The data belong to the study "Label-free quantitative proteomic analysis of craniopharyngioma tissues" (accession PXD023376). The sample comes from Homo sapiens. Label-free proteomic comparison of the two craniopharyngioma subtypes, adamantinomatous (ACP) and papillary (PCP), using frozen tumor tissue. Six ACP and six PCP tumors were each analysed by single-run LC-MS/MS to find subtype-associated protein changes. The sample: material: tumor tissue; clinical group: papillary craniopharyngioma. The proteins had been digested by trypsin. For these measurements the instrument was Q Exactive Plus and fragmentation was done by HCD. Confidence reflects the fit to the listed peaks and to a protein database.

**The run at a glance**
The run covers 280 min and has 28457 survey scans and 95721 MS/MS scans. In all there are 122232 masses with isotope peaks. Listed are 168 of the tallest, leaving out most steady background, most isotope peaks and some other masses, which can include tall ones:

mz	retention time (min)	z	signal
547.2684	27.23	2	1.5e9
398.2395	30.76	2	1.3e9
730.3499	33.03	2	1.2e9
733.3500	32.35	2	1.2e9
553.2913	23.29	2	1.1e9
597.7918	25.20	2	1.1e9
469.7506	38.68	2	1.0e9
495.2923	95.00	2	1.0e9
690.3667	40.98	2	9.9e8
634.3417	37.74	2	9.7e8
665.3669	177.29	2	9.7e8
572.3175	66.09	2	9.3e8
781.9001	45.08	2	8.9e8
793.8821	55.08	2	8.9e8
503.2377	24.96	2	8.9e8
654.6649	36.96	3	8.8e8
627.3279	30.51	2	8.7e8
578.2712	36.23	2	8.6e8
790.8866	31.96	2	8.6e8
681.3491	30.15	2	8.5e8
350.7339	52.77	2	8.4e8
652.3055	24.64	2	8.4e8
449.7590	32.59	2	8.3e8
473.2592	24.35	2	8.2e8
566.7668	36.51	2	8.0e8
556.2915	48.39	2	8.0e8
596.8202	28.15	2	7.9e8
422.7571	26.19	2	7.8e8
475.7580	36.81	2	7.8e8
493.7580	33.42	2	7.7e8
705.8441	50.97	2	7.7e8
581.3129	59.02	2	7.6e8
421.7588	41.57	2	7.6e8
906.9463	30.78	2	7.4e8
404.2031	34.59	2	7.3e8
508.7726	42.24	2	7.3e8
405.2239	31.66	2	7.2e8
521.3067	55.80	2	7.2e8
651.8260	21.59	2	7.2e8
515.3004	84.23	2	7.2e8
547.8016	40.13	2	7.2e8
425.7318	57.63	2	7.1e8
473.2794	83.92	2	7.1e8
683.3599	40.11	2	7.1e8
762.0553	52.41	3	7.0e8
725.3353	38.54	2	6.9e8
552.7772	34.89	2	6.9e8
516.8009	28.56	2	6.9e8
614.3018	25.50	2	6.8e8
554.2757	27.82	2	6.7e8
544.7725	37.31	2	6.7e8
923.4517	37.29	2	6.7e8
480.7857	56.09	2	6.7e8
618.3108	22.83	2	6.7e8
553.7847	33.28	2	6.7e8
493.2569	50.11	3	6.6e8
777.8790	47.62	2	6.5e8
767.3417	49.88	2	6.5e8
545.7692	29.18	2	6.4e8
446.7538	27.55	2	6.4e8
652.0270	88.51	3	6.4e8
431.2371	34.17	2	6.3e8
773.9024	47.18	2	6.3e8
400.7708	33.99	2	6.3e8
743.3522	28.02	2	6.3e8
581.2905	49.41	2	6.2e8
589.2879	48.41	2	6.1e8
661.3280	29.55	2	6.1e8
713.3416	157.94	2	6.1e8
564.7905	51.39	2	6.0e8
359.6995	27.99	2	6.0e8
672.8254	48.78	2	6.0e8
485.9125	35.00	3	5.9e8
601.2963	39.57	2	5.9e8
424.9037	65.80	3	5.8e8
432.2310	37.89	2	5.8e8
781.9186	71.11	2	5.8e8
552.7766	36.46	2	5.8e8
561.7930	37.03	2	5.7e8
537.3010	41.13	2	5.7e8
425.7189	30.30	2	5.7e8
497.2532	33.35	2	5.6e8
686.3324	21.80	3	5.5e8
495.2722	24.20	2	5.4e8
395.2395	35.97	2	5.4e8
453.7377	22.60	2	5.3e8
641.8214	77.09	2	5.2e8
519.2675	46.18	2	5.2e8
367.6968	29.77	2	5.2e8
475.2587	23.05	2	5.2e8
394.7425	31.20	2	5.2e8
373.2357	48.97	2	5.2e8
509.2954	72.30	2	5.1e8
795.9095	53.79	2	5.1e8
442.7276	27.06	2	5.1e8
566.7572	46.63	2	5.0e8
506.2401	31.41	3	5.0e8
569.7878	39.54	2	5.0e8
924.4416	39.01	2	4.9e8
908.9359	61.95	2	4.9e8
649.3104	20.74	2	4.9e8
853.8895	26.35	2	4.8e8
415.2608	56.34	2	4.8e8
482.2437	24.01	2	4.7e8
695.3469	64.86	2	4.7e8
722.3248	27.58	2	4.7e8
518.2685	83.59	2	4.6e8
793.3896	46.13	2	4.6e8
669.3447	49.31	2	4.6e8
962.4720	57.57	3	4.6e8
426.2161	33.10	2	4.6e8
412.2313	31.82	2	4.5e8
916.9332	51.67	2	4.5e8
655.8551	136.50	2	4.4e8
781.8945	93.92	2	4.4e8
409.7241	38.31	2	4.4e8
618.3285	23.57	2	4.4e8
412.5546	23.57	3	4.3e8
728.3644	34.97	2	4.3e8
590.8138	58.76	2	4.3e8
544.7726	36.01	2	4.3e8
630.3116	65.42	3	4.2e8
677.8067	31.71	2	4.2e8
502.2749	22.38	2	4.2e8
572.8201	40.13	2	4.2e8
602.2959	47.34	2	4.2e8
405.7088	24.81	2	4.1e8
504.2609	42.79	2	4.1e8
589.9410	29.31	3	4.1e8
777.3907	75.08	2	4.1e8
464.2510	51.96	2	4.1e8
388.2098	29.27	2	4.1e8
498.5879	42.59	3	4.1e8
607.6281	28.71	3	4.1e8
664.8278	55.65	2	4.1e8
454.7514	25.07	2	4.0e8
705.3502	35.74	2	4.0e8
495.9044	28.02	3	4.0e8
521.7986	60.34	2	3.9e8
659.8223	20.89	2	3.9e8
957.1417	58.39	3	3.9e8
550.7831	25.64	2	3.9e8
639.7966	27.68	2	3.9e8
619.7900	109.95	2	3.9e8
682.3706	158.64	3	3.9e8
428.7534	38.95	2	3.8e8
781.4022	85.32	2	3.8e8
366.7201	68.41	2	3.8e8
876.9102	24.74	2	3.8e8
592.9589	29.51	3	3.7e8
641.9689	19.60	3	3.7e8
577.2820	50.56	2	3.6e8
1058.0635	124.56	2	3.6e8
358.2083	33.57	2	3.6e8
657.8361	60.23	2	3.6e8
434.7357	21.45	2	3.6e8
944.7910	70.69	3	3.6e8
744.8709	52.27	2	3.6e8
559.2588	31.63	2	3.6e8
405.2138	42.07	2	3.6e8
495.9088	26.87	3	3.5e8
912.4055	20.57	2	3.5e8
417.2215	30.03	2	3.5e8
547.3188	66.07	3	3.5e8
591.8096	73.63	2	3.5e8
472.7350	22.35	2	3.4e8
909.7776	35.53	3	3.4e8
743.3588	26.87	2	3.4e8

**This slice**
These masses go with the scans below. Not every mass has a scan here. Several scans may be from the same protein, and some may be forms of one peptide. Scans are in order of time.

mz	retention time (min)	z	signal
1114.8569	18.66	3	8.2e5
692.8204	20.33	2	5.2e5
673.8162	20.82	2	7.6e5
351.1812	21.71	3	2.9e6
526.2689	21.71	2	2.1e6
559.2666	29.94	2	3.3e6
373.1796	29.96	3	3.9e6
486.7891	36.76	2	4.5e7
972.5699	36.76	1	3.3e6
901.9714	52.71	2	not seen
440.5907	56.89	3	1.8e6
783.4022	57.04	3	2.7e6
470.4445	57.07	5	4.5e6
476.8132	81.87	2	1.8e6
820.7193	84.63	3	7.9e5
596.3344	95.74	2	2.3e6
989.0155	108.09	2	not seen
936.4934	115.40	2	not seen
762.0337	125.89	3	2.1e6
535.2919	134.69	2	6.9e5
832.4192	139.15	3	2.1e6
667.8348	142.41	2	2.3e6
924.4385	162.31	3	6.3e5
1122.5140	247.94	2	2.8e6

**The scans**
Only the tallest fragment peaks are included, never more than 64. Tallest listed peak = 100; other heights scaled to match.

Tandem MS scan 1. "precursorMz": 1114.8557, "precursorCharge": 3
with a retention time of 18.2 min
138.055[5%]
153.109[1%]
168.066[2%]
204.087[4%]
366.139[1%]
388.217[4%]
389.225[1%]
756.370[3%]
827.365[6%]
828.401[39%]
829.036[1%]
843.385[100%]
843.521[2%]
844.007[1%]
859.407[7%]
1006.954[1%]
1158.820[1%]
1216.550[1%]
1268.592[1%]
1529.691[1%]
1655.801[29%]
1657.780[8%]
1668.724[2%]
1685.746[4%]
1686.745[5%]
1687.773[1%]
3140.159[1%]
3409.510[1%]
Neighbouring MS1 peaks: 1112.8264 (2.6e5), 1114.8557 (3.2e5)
Peak assignments: nothing assigned
Likeliest peptide: unassigned

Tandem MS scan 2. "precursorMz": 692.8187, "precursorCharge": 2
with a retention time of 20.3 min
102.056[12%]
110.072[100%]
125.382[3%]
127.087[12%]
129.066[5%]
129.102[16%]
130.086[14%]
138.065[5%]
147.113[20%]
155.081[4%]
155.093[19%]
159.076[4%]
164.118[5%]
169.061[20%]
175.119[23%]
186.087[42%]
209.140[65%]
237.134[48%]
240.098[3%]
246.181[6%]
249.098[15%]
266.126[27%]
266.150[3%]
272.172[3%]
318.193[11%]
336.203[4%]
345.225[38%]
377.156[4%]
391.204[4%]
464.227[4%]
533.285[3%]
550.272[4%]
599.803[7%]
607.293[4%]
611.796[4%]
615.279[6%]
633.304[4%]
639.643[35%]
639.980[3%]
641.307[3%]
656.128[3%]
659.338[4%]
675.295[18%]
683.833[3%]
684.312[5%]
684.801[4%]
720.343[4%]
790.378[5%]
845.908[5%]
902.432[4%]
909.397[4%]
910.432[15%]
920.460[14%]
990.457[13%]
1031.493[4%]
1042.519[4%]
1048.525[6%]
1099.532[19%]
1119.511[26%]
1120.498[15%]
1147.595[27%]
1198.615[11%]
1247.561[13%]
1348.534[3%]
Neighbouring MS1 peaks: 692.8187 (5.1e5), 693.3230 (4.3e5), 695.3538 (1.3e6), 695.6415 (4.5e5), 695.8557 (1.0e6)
Peak assignments:
175.119  y1 +R
345.225  y3 +AV
659.338  y6 +AQN(+0.98)
790.378  y7 +M
990.457  y9 +AE
1119.511  y10 +E
1247.561  y11 +Q
266.126  b2 +HQ
615.279  y11-H2O(2+)
249.098  b2-NH3
377.156  b3-H2O
684.312  parent-NH3(2+)
102.056  Imm-E
110.072  Imm-H
Likeliest peptide: HQEAEMAQN(+0.98)AVR, probability 0.95
Source protein: Catenin beta-1 (CTNNB1, P35222)

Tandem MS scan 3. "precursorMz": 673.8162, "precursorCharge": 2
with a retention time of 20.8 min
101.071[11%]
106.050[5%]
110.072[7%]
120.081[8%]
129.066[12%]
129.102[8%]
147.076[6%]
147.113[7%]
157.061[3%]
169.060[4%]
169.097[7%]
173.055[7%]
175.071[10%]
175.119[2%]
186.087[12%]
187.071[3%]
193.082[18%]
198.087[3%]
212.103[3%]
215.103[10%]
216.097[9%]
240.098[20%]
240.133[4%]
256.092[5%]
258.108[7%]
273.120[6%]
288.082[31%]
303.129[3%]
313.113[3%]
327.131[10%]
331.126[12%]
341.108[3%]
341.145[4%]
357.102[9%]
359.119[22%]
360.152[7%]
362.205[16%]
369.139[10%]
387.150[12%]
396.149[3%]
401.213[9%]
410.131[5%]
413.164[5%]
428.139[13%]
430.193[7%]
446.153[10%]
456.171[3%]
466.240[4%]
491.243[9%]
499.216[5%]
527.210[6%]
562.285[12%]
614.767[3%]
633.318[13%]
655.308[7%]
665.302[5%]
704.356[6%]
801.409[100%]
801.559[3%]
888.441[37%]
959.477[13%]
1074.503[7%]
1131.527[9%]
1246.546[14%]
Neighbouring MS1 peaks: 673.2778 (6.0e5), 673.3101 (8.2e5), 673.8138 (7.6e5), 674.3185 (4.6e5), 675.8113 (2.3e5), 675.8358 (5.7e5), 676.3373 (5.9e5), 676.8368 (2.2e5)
Peak assignments: nothing assigned
Likeliest peptide: unknown

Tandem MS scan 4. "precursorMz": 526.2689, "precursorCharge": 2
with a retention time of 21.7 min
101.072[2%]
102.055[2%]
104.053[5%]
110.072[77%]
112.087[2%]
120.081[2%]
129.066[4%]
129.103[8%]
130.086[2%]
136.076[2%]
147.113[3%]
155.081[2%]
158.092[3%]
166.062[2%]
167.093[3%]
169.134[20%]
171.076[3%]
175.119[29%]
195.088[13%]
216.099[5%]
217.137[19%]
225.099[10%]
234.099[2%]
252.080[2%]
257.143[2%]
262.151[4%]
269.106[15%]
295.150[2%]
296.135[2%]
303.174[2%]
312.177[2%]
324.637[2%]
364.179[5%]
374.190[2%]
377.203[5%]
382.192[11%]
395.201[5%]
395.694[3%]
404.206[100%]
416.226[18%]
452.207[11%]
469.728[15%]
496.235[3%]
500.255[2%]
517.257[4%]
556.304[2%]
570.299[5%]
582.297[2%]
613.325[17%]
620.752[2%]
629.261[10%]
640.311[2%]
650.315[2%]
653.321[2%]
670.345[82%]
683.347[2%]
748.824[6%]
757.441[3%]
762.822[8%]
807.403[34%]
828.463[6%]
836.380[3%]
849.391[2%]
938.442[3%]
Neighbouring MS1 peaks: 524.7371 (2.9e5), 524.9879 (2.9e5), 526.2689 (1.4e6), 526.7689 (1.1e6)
Peak assignments:
175.119  y1 +R
312.177  y2 +H
556.304  y4 +MI
613.325  y5 +G
670.345  y6 +G
807.403  y7 +H
404.206  y7(2+)
938.442  y8 +M
469.728  y8(2+)
382.192  b3 +IMH
496.235  b5 +GG
158.092  y1-NH3
295.150  y2-NH3
653.321  y6-NH3
395.694  y7-NH3(2+)
364.179  b3-H2O
217.137  a2
517.257  parent-H2O(2+)
167.093  internal-HG-CO
195.088  internal-HG
269.106  internal-MH
104.053  Imm-M
110.072  Imm-H
112.087  Imm-R-NH3
Likeliest peptide: IMHGGMIHR, probability 0.99
Source protein: Peripheral plasma membrane protein CASK (CASK, O14936)

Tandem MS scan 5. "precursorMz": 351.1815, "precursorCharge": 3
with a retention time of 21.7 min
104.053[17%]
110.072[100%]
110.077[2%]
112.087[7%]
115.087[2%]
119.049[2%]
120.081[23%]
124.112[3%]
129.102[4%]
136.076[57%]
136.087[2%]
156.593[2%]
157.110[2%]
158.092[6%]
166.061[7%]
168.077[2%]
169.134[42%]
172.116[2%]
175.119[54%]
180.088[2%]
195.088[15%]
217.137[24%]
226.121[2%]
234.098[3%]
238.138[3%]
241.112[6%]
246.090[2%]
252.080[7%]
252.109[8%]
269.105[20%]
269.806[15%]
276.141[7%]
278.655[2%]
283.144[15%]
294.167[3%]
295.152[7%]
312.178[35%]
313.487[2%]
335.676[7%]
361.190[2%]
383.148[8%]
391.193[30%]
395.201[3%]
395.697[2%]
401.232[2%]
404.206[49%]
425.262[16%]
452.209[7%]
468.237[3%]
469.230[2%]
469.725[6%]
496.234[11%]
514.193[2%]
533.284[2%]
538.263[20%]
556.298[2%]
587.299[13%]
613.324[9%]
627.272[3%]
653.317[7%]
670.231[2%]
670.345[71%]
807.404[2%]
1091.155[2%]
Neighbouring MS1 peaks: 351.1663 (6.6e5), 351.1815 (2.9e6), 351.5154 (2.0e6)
Same neutral mass as scan 4, at another charge and at about the same time. Shared peaks include scan 4's y1, y2, y4, y5, y6, y7, y7(2+) and y8(2+).
Peak assignments:
175.119  y1 +R
312.178  y2 +H
156.593  y2(2+)
425.262  y3 +I
556.298  y4 +M
278.655  y4(2+)
613.324  y5 +G
670.345  y6 +G
335.676  y6(2+)
807.404  y7 +H
404.206  y7(2+)
269.806  y7(3+)
469.725  y8(2+) +M
313.487  y8(3+)
496.234  b5
627.272  b6 +M
157.110  y1-H2O
158.092  y1-NH3
294.167  y2-H2O
295.152  y2-NH3
653.317  y6-NH3
395.697  y7-NH3(2+)
217.137  a2
468.237  a5
195.088  internal-HG
241.112  internal-MH-CO
246.090  internal-GGM
252.109  internal-HGG
269.105  internal-MH
383.148  internal-MHGG
104.053  Imm-M
110.072  Imm-H
112.087  Imm-R-NH3
Likeliest peptide: IMHGGMIHR, probability 0.99
Source protein: Peripheral plasma membrane protein CASK (CASK, O14936)

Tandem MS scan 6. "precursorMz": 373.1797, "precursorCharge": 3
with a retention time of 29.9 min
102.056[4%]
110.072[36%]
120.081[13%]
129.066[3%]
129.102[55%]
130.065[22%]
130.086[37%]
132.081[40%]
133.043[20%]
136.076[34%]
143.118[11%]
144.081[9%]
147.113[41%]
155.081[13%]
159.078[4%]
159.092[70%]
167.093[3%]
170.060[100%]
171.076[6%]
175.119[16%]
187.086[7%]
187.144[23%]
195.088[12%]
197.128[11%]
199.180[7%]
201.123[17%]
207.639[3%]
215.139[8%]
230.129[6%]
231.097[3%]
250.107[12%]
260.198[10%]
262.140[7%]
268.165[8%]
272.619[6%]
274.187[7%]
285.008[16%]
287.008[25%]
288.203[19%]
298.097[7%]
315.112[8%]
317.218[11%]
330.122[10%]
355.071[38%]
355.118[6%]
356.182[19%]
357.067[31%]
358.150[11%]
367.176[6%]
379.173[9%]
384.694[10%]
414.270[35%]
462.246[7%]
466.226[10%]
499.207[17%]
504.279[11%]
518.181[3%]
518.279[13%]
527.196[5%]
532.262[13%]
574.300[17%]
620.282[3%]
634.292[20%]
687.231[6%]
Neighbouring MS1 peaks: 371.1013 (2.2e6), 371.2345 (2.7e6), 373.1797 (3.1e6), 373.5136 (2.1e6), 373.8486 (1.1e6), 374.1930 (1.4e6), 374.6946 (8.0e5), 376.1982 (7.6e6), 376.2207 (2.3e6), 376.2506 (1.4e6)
Peak assignments:
147.113  y1 +K
260.198  y2 +L
317.218  y3 +G
414.270  y4 +P
207.639  y4(2+)
574.300  y5 +C(+57.02)
356.182  y6(2+) +H
384.694  y7(2+) +G
466.226  y8(2+) +Y
272.619  b4(2+)
129.102  y1-H2O
130.086  y1-NH3
379.173  a3
367.176  parent-H2O(3+)
268.165  internal-PGL
315.112  internal-C(+57.02)PG
355.118  internal-GHC(+57.02)
358.150  internal-YGH
518.181  internal-YGHC(+57.02)
110.072  Imm-H
133.043  Imm-C(cam)
136.076  Imm-Y
159.092  Imm-W
Likeliest peptide: WYGHC(+57.02)PGLK, probability 0.99
Source protein: Pyruvate dehydrogenase E1 component subunit beta, mitochondrial (PDHB, P11177)

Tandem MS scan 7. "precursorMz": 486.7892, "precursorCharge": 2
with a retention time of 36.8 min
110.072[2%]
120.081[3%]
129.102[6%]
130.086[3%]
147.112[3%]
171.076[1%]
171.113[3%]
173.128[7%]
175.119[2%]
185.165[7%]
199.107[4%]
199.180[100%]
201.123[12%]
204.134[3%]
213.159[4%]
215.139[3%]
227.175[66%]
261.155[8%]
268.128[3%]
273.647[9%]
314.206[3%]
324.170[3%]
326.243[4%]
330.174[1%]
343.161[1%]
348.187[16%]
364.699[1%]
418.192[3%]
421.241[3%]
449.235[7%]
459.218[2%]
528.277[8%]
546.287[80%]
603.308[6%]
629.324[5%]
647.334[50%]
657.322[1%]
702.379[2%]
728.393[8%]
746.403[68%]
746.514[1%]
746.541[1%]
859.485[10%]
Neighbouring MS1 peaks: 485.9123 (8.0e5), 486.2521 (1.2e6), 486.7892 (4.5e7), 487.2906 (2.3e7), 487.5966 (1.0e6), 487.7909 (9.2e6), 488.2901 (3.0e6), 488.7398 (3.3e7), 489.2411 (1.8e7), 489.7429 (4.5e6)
Peak assignments:
147.112  y1 +K
204.134  y2 +G
261.155  y3 +G
348.187  y4 +S
449.235  y5 +T
546.287  y6 +P
273.647  y6(2+)
647.334  y7 +T
324.170  y7(2+)
746.403  y8 +V
859.485  y9 +L
227.175  b2 +LL
326.243  b3 +V
129.102  y1-H2O
130.086  y1-NH3
330.174  y4-H2O
528.277  y6-H2O
629.324  y7-H2O
728.393  y8-H2O
364.699  y8-H2O(2+)
421.241  y9-H2O(2+)
199.180  a2
171.113  internal-TP-CO
173.128  internal-VT-CO
185.165  internal-LV-CO
199.107  internal-TP
201.123  internal-VT
213.159  internal-LV
314.206  internal-LVT
343.161  internal-PTSG
Likeliest peptide: LLVTPTSGGK, probability 0.99
Source protein: Collagen alpha-1(XIV) chain (COL14A1, Q05707)

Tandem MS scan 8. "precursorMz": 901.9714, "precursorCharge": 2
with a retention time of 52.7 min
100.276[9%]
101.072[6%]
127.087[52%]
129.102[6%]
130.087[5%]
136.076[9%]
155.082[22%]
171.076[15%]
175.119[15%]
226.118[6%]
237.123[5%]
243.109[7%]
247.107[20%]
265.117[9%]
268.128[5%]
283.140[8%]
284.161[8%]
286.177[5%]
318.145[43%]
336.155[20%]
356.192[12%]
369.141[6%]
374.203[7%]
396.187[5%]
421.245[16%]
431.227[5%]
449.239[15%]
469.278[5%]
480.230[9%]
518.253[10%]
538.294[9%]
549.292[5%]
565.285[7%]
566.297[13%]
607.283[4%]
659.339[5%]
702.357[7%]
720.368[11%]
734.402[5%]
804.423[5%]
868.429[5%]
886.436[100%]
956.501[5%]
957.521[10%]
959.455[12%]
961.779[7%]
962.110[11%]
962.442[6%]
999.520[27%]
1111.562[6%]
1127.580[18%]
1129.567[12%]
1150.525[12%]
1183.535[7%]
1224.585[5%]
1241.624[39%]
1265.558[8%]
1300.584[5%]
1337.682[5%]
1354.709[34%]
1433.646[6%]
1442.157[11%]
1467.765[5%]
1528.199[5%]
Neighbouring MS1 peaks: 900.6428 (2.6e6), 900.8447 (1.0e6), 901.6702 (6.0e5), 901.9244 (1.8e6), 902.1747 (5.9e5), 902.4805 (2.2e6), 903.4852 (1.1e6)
Peak assignments: nothing assigned
Likeliest peptide: no confident match

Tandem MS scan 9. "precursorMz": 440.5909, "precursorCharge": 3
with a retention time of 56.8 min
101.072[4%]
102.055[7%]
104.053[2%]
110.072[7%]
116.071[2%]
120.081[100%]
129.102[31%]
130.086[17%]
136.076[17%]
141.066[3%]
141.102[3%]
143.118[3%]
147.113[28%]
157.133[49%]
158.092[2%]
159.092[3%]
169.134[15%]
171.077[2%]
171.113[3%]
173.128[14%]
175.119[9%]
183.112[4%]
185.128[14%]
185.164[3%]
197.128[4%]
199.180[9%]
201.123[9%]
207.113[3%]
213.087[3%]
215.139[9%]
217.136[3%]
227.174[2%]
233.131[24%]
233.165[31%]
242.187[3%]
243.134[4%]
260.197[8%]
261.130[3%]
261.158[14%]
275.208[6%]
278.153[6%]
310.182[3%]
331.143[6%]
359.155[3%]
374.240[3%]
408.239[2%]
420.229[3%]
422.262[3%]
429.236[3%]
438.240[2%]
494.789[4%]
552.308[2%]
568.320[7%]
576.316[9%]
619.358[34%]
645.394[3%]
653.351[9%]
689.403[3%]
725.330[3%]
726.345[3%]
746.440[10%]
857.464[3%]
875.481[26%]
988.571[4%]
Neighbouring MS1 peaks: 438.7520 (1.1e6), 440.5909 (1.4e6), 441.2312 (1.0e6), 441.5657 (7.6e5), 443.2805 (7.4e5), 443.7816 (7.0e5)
Peak assignments:
147.113  y1 +K
275.208  y2 +K
645.394  y5 +EQL
746.440  y6 +T
875.481  y7 +E
438.240  y7(2+)
988.571  y8 +L
494.789  y8(2+)
568.320  y9(2+) +F
185.128  b2 +AL
129.102  y1-H2O
130.086  y1-NH3
857.464  y7-H2O
429.236  y7-H2O(2+)
157.133  a2
215.139  internal-LE-CO
233.165  internal-LF-CO
242.187  internal-LK
243.134  internal-LE
261.158  internal-LF
359.155  internal-TEQ
101.072  Imm-Q
102.055  Imm-E
120.081  Imm-F
Likeliest peptide: ALFLETEQLKK, probability 0.99
Source protein: CD166 antigen (ALCAM, Q13740)

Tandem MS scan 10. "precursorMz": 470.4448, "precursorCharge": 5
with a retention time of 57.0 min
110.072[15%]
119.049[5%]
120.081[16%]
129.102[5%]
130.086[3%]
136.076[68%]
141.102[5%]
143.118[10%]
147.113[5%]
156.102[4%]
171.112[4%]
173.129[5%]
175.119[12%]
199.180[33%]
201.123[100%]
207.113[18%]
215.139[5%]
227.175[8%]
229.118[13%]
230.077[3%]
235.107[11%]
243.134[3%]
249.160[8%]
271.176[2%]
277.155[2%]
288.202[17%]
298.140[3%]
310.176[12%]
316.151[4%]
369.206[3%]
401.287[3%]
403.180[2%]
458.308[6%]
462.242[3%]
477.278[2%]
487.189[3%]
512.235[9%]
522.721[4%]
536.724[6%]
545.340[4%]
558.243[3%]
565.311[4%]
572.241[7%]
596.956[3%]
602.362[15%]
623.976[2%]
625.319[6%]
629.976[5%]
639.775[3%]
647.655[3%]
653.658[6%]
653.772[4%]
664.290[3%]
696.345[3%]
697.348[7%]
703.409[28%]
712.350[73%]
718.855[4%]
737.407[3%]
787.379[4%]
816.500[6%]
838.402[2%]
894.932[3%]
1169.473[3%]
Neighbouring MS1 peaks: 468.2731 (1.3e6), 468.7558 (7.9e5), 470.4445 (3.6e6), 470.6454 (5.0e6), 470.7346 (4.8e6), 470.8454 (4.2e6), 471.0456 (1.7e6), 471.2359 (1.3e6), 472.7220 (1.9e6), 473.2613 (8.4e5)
Peak assignments:
175.119  y1 +R
288.202  y2 +L
401.287  y3 +L
458.308  y4 +G
545.340  y5 +S
602.362  y6 +G
703.409  y7 +T
816.500  y8 +I
477.278  y9(2+) +H
718.855  y13(2+)
787.379  y14(2+) +H
894.932  y16(2+) +NT
596.956  y16(3+)
629.976  y17(3+) +V
653.658  y18(3+) +A
227.175  b2 +LL
271.176  y2-NH3
199.180  a2
110.072  Imm-H
136.076  Imm-Y
Likeliest peptide: LLYAVNTHC(+57.02)HADHITGSGLLR, probability 0.99
Source protein: Persulfide dioxygenase ETHE1, mitochondrial (ETHE1, O95571)

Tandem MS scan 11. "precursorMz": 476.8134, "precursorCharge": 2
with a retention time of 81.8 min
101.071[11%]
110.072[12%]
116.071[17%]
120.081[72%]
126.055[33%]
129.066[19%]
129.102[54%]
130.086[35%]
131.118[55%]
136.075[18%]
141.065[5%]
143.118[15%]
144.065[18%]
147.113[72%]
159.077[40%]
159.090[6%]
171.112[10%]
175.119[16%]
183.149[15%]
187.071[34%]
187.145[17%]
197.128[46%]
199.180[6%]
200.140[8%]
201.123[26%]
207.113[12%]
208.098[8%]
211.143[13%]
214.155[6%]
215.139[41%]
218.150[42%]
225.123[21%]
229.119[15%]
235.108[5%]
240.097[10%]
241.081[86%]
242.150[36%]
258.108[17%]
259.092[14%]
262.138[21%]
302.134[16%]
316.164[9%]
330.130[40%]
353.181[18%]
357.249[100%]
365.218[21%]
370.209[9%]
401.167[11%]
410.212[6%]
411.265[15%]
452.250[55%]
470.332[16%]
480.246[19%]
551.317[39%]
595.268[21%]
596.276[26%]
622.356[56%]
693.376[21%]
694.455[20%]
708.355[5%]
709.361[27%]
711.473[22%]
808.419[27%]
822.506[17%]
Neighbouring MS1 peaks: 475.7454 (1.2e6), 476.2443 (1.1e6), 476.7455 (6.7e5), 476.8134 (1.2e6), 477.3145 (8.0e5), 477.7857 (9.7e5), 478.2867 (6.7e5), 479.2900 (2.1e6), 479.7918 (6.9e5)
Peak assignments:
147.113  y1 +K
357.249  y3 +PL
470.332  y4 +L
711.473  y6 +QL
242.150  b2 +LQ
370.209  b3 +Q
129.102  y1-H2O
130.086  y1-NH3
694.455  y6-NH3
822.506  y7-NH3
225.123  b2-NH3
353.181  b3-NH3
214.155  a2
101.071  Imm-Q
Likeliest peptide: LQQLLPLK, probability 0.99
Source protein: Vitamin K-dependent gamma-carboxylase (GGCX, P38435)

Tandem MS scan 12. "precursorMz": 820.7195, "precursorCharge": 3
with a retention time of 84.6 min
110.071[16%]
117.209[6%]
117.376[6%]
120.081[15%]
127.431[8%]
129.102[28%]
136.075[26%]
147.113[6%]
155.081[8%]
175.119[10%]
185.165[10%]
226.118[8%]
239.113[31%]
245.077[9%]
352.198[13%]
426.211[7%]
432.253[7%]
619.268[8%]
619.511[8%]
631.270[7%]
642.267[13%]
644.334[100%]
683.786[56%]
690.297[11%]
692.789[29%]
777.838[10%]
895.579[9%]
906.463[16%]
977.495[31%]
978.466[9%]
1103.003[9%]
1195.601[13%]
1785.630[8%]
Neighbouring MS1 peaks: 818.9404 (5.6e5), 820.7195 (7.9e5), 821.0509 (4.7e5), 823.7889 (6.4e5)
Peak assignments:
175.119  y1 +R
432.253  y4 +VTG
644.334  y6 +PD
906.463  y8 +YV
977.495  y9 +A
239.113  b2 +TH
352.198  b3 +I
642.267  b11(2+)
692.789  b12(2+) +T
777.838  b14(2+) +VA
1103.003  y20-NH3(2+)
683.786  b12-H2O(2+)
110.071  Imm-H
136.075  Imm-Y
Likeliest peptide: THIQDN(+0.98)HDGTYTVAYVPDVTGR, probability 0.80; else THIQ(+0.98)DNHDGTYTVAYVPDVTGR, probability 0.10
The site of the modification is ambiguous.
Source protein: Filamin-A (FLNA, P21333)

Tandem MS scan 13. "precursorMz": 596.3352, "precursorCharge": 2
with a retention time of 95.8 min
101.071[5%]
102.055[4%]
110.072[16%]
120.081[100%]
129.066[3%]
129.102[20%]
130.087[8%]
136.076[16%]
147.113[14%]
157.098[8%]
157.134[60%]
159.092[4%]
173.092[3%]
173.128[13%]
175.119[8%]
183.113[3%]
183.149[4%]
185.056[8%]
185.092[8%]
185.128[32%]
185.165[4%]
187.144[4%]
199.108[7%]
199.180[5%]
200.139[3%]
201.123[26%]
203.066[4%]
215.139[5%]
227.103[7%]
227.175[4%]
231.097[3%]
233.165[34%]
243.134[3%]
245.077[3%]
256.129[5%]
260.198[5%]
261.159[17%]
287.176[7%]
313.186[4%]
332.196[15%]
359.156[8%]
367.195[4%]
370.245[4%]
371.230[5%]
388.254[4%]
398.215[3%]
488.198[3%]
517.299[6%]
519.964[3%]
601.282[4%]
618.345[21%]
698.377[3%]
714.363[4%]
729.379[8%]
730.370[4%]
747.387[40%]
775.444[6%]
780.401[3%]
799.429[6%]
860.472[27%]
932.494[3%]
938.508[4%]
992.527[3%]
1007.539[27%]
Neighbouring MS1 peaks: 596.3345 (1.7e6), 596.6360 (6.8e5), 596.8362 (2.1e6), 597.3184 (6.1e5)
Compared with scan 9, the neutral mass is about 128.10 Da lighter. The peaks in common include that scan's b2 and y1. Shifted by that mass: scan 9's y5 to 517.299 (y4 here), y6 to 618.345 (y5 here), y7 to 747.387 (y6 here), y8 to 860.472 (y7 here).
Peak assignments:
147.113  y1 +K
260.198  y2 +L
388.254  y3 +Q
517.299  y4 +E
618.345  y5 +T
747.387  y6 +E
860.472  y7 +L
1007.539  y8 +F
185.128  b2 +AL
332.196  b3 +F
129.102  y1-H2O
130.087  y1-NH3
370.245  y3-H2O
371.230  y3-NH3
729.379  y6-H2O
157.134  a2
215.139  internal-LE-CO
231.097  internal-ET
233.165  internal-LF-CO
243.134  internal-LE
261.159  internal-LF
359.156  internal-TEQ
488.198  internal-ETEQ
101.071  Imm-Q
102.055  Imm-E
120.081  Imm-F
Likeliest peptide: ALFLETEQLK, probability 0.99
Source protein: CD166 antigen (ALCAM, Q13740)

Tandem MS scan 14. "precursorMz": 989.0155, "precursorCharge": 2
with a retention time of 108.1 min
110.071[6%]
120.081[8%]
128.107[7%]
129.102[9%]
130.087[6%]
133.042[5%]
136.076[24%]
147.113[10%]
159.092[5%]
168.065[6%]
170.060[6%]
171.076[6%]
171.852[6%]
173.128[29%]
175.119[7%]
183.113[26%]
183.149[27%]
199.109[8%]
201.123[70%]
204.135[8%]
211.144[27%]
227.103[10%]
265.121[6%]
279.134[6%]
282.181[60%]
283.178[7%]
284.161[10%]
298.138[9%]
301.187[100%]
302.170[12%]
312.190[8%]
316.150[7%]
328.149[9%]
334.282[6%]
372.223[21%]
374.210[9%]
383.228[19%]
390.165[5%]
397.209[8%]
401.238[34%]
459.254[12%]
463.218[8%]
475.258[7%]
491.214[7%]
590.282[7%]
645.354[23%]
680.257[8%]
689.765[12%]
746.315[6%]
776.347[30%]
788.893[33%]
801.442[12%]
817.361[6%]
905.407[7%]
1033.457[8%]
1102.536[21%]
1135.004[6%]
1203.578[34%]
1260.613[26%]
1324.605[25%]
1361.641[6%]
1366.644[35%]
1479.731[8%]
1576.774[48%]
Peak assignments:
147.113  y1 +K
204.135  y2 +G
301.187  y3 +P
372.223  y4 +A
459.254  y5 +S
645.354  y7 +SV
801.442  y9 +GV
1102.536  y12 +DGE
1203.578  y13 +T
1366.644  y14 +Y
1479.731  y15 +I
1576.774  y16 +P
788.893  y16(2+)
201.123  b2 +VT
401.238  b4 +VT
129.102  y1-H2O
130.087  y1-NH3
284.161  y3-NH3
183.113  b2-H2O
282.181  b3-H2O
383.228  b4-H2O
173.128  a2
183.149  internal-PI-CO
199.109  internal-TP
211.144  internal-PI
302.170  internal-TVT
312.190  internal-TPI
590.282  internal-PIYTD
136.076  Imm-Y
Likeliest peptide: VTVTPIYTDGEGVSVSAPGK, probability 0.99
Source protein: Collagen alpha-1(XIV) chain (COL14A1, Q05707)

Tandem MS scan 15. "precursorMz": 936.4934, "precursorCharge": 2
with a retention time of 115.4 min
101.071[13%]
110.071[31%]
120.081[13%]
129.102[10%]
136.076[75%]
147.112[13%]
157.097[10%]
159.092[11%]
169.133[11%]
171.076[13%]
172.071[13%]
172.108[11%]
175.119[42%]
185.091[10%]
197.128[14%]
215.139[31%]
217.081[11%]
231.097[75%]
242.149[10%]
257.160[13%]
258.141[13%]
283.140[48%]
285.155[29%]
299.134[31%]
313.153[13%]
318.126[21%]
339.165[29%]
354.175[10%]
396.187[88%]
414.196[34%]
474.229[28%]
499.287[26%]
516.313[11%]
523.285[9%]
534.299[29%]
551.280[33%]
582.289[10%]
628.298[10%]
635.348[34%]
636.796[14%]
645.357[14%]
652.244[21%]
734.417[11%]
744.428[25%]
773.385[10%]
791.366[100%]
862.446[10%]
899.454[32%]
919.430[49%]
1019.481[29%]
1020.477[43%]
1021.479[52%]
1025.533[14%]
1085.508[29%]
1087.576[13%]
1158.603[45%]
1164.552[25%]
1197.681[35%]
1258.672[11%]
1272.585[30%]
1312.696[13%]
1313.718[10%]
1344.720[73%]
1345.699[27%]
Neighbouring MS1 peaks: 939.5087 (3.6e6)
Peak assignments:
147.112  y1 +K
516.313  y4 +QLQ
645.357  y5 +E
744.428  y6 +V
1087.576  y9 +NQT
1158.603  y10 +A
1344.720  y12 +SV
414.196  b4
129.102  y1-H2O
257.160  y2-H2O
258.141  y2-NH3
499.287  y4-NH3
339.165  b3-H2O
396.187  b4-H2O
215.139  a2
285.155  internal-ING
101.071  Imm-Q
Likeliest peptide: EINGISVANQTVEQLQK picked at isotope +1, probability 0.80
Source protein: Peripheral plasma membrane protein CASK (CASK, O14936), if the peptide is right

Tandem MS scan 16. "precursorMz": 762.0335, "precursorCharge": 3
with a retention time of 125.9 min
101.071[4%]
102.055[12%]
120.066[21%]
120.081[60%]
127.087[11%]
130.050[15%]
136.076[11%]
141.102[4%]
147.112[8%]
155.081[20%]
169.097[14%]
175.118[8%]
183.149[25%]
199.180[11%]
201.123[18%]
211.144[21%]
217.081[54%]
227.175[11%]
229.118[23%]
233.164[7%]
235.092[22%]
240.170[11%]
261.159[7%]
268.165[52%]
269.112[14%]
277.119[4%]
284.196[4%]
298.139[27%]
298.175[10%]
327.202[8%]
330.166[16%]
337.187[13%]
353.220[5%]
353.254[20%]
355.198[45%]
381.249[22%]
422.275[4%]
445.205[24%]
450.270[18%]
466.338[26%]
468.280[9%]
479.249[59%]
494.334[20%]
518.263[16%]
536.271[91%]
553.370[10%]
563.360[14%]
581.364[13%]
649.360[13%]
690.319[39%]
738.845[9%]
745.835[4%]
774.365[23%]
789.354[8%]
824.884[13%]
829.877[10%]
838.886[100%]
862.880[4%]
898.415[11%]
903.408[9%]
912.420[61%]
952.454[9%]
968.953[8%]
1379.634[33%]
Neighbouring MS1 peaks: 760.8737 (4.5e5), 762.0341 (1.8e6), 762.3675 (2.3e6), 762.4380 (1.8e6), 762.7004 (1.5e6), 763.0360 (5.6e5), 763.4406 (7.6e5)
Peak assignments:
120.066  y1 +T
235.092  y2 +D
1379.634  b13
690.319  b13(2+)
738.845  b14(2+) +P
774.365  b15(2+) +A
838.886  b16(2+) +E
912.420  b17(2+) +F
968.953  b18(2+) +I
102.055  y1-H2O
217.081  y2-H2O
330.166  y3-H2O
169.097  b2-H2O
829.877  b16-H2O(2+)
903.408  b17-H2O(2+)
298.139  internal-EPA
445.205  internal-FEPA
101.071  Imm-Q
120.081  Imm-F
Likeliest peptide: VSGQGLHEGHTFEPAEFIIDT, probability 0.90
Source protein: Filamin-A (FLNA, P21333)

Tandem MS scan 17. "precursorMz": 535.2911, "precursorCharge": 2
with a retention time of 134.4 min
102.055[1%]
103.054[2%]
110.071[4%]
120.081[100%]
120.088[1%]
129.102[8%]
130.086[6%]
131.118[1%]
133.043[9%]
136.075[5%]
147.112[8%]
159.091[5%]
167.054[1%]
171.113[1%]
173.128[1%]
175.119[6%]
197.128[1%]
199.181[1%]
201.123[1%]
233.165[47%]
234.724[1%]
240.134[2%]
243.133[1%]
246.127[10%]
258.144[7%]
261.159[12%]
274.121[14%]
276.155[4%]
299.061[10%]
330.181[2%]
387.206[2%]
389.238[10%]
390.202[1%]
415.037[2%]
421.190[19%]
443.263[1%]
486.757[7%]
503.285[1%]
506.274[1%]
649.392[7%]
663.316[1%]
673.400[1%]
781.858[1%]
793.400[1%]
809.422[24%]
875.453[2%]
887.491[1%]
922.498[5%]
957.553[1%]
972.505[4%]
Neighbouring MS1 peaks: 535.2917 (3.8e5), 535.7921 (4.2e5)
Peak assignments:
147.112  y1 +K
276.155  y2 +E
389.238  y3 +L
649.392  y5 +IF
809.422  y6 +C(+57.02)
922.498  y7 +L
261.159  b2 +FL
421.190  b3 +C(+57.02)
129.102  y1-H2O
130.086  y1-NH3
258.144  y2-H2O
233.165  a2
243.133  internal-LE
246.127  internal-LC(+57.02)-CO
274.121  internal-LC(+57.02)
387.206  internal-LC(+57.02)I
390.202  internal-FLE
503.285  internal-IFLE
102.055  Imm-E
120.081  Imm-F
133.043  Imm-C(cam)
Likeliest peptide: FLC(+57.02)IFLEK, probability 0.99
Source protein: DNA-dependent protein kinase catalytic subunit (PRKDC, P78527)

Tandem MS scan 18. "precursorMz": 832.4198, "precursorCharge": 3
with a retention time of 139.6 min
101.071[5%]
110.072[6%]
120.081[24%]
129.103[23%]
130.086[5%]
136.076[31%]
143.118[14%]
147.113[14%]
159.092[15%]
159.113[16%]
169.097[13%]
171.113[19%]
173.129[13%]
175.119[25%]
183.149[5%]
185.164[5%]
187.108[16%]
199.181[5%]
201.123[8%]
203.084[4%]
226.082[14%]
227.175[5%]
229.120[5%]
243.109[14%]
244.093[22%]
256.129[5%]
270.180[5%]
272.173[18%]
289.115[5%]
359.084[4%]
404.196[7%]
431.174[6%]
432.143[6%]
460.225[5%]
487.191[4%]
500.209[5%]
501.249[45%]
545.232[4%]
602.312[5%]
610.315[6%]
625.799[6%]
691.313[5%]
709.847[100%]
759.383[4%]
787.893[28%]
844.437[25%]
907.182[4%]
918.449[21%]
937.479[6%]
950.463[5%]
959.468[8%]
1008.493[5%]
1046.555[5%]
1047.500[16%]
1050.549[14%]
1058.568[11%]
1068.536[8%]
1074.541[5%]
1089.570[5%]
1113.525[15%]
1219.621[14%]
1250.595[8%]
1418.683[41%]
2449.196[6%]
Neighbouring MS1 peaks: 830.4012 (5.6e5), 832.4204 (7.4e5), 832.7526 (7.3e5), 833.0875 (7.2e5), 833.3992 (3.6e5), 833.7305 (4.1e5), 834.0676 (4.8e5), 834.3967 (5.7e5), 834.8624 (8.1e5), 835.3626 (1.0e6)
Peak assignments:
147.113  y1 +K
404.196  y3 +PC(+57.02)
501.249  y4 +P
959.468  y8
1250.595  y11 +GPH
625.799  y11(2+)
1418.683  y13 +PA
709.847  y13(2+)
759.383  y14(2+) +V
787.893  y15(2+) +G
844.437  y16(2+) +L
937.479  y18(2+) +SV
187.108  b2 +VS
129.103  y1-H2O
130.086  y1-NH3
1074.541  y21-NH3(2+)
169.097  b2-H2O
256.129  b3-H2O
159.113  a2
143.118  internal-LG-CO
171.113  internal-LG
270.180  internal-VLG
289.115  internal-SSGG
110.072  Imm-H
120.081  Imm-F
Likeliest peptide: VSSGGSFSVLGVPAGPHPDVFPPC(+57.02)K, probability 0.90
Source protein: Calcium-activated chloride channel regulator 2 (CLCA2, Q9UQC9)

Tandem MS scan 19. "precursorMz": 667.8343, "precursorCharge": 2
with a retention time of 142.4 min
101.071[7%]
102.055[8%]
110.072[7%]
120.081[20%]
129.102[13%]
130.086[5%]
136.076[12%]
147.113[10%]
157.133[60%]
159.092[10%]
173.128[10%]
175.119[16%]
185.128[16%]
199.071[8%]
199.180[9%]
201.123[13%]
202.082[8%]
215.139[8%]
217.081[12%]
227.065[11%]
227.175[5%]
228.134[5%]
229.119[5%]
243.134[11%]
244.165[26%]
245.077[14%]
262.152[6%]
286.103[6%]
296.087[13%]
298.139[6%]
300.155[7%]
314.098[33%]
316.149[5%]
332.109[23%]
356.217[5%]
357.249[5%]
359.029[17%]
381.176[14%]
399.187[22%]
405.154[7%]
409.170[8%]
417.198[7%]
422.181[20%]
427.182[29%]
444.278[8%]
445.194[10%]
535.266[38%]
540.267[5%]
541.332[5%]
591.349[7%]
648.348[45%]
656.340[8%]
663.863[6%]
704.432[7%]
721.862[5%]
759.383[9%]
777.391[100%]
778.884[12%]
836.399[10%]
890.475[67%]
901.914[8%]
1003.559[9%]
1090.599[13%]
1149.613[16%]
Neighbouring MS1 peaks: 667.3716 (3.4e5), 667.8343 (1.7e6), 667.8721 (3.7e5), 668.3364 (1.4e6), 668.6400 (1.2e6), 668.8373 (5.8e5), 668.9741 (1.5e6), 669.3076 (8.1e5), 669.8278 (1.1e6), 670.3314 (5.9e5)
Peak assignments:
175.119  y1 +R
262.152  y2 +S
422.181  y3 +C(+57.02)
535.266  y4 +I
648.348  y5 +I
777.391  y6 +E
890.475  y7 +I
1003.559  y8 +L
1090.599  y9 +S
245.077  b2 +ED
332.109  b3 +S
445.194  b4 +L
405.154  y3-NH3
759.383  y6-H2O
227.065  b2-H2O
314.098  b3-H2O
427.182  b4-H2O
540.267  b5-H2O
102.055  a1
217.081  a2
417.198  a4
173.128  internal-SL-CO
199.180  internal-LI-CO
201.123  internal-SL
215.139  internal-IE-CO
227.175  internal-LI
243.134  internal-IE
298.139  internal-DSL-H2O
316.149  internal-DSL
356.217  internal-LIE
Likeliest peptide: EDSLIEIIC(+57.02)SR, probability 0.99
Source protein: Annexin A2 (ANXA2, P07355) (or a close relative)

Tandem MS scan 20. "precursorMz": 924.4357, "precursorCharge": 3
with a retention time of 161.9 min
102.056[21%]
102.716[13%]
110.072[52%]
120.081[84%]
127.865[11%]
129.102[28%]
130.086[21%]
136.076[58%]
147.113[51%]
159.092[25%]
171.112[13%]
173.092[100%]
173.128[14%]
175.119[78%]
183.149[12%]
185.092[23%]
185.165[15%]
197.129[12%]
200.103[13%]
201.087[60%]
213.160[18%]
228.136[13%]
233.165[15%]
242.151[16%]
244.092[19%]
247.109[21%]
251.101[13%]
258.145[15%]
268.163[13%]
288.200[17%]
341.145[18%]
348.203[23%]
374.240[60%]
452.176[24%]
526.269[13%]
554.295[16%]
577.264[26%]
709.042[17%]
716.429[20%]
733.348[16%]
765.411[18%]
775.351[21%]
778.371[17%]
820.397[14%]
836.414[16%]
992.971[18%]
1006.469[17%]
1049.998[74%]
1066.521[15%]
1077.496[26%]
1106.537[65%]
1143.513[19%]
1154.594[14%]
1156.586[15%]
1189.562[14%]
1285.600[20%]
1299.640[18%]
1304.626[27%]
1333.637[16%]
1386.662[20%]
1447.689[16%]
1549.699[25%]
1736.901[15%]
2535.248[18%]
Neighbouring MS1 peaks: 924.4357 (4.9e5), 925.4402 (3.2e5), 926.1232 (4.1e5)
Peak assignments:
147.113  y1 +K
374.240  y4 +AGV
765.411  y7 +LYD
554.295  y10(2+) +ARD
733.348  y13(2+) +DQD
1049.998  y18(2+)
1106.537  y19(2+) +I
1285.600  y23(2+)
201.087  b2 +AE
129.102  y1-H2O
130.086  y1-NH3
1333.637  y12-NH3
1447.689  y13-H2O
173.092  a2
244.092  internal-DAG
102.056  Imm-E
136.076  Imm-Y
Likeliest peptide: AEDGSVIDYELIDQDARDLYDAGVK picked at isotope +1, probability 0.85
Source protein: Annexin A2 (ANXA2, P07355)

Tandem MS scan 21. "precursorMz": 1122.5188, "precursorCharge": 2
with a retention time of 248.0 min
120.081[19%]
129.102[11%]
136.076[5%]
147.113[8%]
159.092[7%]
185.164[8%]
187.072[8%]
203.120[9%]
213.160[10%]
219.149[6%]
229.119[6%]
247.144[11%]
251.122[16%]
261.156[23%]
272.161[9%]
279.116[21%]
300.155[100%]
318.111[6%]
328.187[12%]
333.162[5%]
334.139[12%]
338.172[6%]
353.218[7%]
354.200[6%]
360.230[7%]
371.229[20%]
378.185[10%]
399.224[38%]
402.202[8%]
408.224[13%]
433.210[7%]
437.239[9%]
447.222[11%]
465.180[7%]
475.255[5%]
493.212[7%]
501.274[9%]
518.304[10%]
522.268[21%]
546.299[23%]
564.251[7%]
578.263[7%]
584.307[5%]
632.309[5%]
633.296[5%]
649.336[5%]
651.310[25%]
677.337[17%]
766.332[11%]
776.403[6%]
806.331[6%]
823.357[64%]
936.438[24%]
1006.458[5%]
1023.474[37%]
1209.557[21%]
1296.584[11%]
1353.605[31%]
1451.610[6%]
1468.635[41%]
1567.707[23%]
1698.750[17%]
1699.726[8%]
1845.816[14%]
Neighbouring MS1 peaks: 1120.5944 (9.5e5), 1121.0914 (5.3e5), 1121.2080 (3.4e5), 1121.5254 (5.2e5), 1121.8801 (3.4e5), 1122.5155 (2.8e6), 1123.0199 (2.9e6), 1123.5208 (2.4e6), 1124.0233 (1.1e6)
Peak assignments:
147.113  y1 +K
261.156  y2 +N
408.224  y3 +F
522.268  y4 +N
651.310  y5 +E
766.332  y6 +D
823.357  y7 +G
936.438  y8 +I
1023.474  y9 +S
1209.557  y10 +W
1296.584  y11 +S
1353.605  y12 +G
1468.635  y13 +D
1567.707  y14 +V
1698.750  y15 +M
1845.816  y16 +F
187.072  b2 +AD
300.155  b3 +L
399.224  b4 +V
546.299  b5 +F
677.337  b6 +M
776.403  b7 +V
129.102  y1-H2O
633.296  y5-H2O
806.331  y7-NH3
1006.458  y9-NH3
1451.610  y13-NH3
272.161  a3
371.229  a4
649.336  a6
185.164  internal-LV-CO
213.160  internal-LV
219.149  internal-VF-CO
229.119  internal-DL
247.144  internal-VF
251.122  internal-FM-CO
279.116  internal-FM
328.187  internal-DLV
360.230  internal-LVF
378.185  internal-VFM
475.255  internal-DLVF
493.212  internal-FMVD
120.081  Imm-F
159.092  Imm-W
Likeliest peptide: ADLVFMVDGSWSIGDENFNK, probability 0.99
Source protein: Collagen alpha-1(XIV) chain (COL14A1, Q05707)

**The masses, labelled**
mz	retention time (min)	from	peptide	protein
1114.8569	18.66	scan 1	no label	-
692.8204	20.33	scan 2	HQEAEMAQN(+0.98)AVR	CTNNB1
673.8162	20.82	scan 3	no label	-
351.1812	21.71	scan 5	IMHGGMIHR	CASK
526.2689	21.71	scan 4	IMHGGMIHR	CASK
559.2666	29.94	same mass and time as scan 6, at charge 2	WYGHC(+57.02)PGLK	PDHB
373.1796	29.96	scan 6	WYGHC(+57.02)PGLK	PDHB
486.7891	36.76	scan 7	LLVTPTSGGK	COL14A1
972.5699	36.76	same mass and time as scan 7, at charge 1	LLVTPTSGGK	COL14A1
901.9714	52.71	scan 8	no label	-
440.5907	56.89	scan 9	ALFLETEQLKK	ALCAM
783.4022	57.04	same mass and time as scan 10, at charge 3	LLYAVNTHC(+57.02)HADHITGSGLLR	ETHE1
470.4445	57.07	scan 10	LLYAVNTHC(+57.02)HADHITGSGLLR	ETHE1
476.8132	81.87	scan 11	LQQLLPLK	GGCX
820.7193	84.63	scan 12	THIQDN(+0.98)HDGTYTVAYVPDVTGR (site uncertain)	FLNA
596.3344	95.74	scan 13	ALFLETEQLK	ALCAM
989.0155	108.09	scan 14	VTVTPIYTDGEGVSVSAPGK	COL14A1
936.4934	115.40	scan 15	EINGISVANQTVEQLQK picked at isotope +1 (uncertain)	CASK, if the peptide is right
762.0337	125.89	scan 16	VSGQGLHEGHTFEPAEFIIDT	FLNA
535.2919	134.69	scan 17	FLC(+57.02)IFLEK	PRKDC
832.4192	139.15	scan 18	VSSGGSFSVLGVPAGPHPDVFPPC(+57.02)K	CLCA2
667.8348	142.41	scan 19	EDSLIEIIC(+57.02)SR	ANXA2 (or a close relative)
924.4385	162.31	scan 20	AEDGSVIDYELIDQDARDLYDAGVK picked at isotope +1	ANXA2
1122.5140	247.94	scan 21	ADLVFMVDGSWSIGDENFNK	COL14A1

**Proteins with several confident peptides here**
- Scans 7, 14 and 21: 3 peptides of Collagen alpha-1(XIV) chain (COL14A1, Q05707). These scans cover residues 62-71, 806-825 and 1031-1050 of its 1796 residues.
- Scans 9 and 13: 2 peptides of CD166 antigen (ALCAM, Q13740). These scans cover residues 143-153 of its 583 residues.
- Scans 12 and 16: 2 peptides of Filamin-A (FLNA, P21333). These scans cover residues 1594-1615 and 2052-2072 of its 2647 residues.
- Scans 19 and 20: 2 peptides of Annexin A2 (ANXA2, P07355). These scans cover residues 125-135 and 180-204 of its 339 residues. 1 of the peptides could also come from a close relative.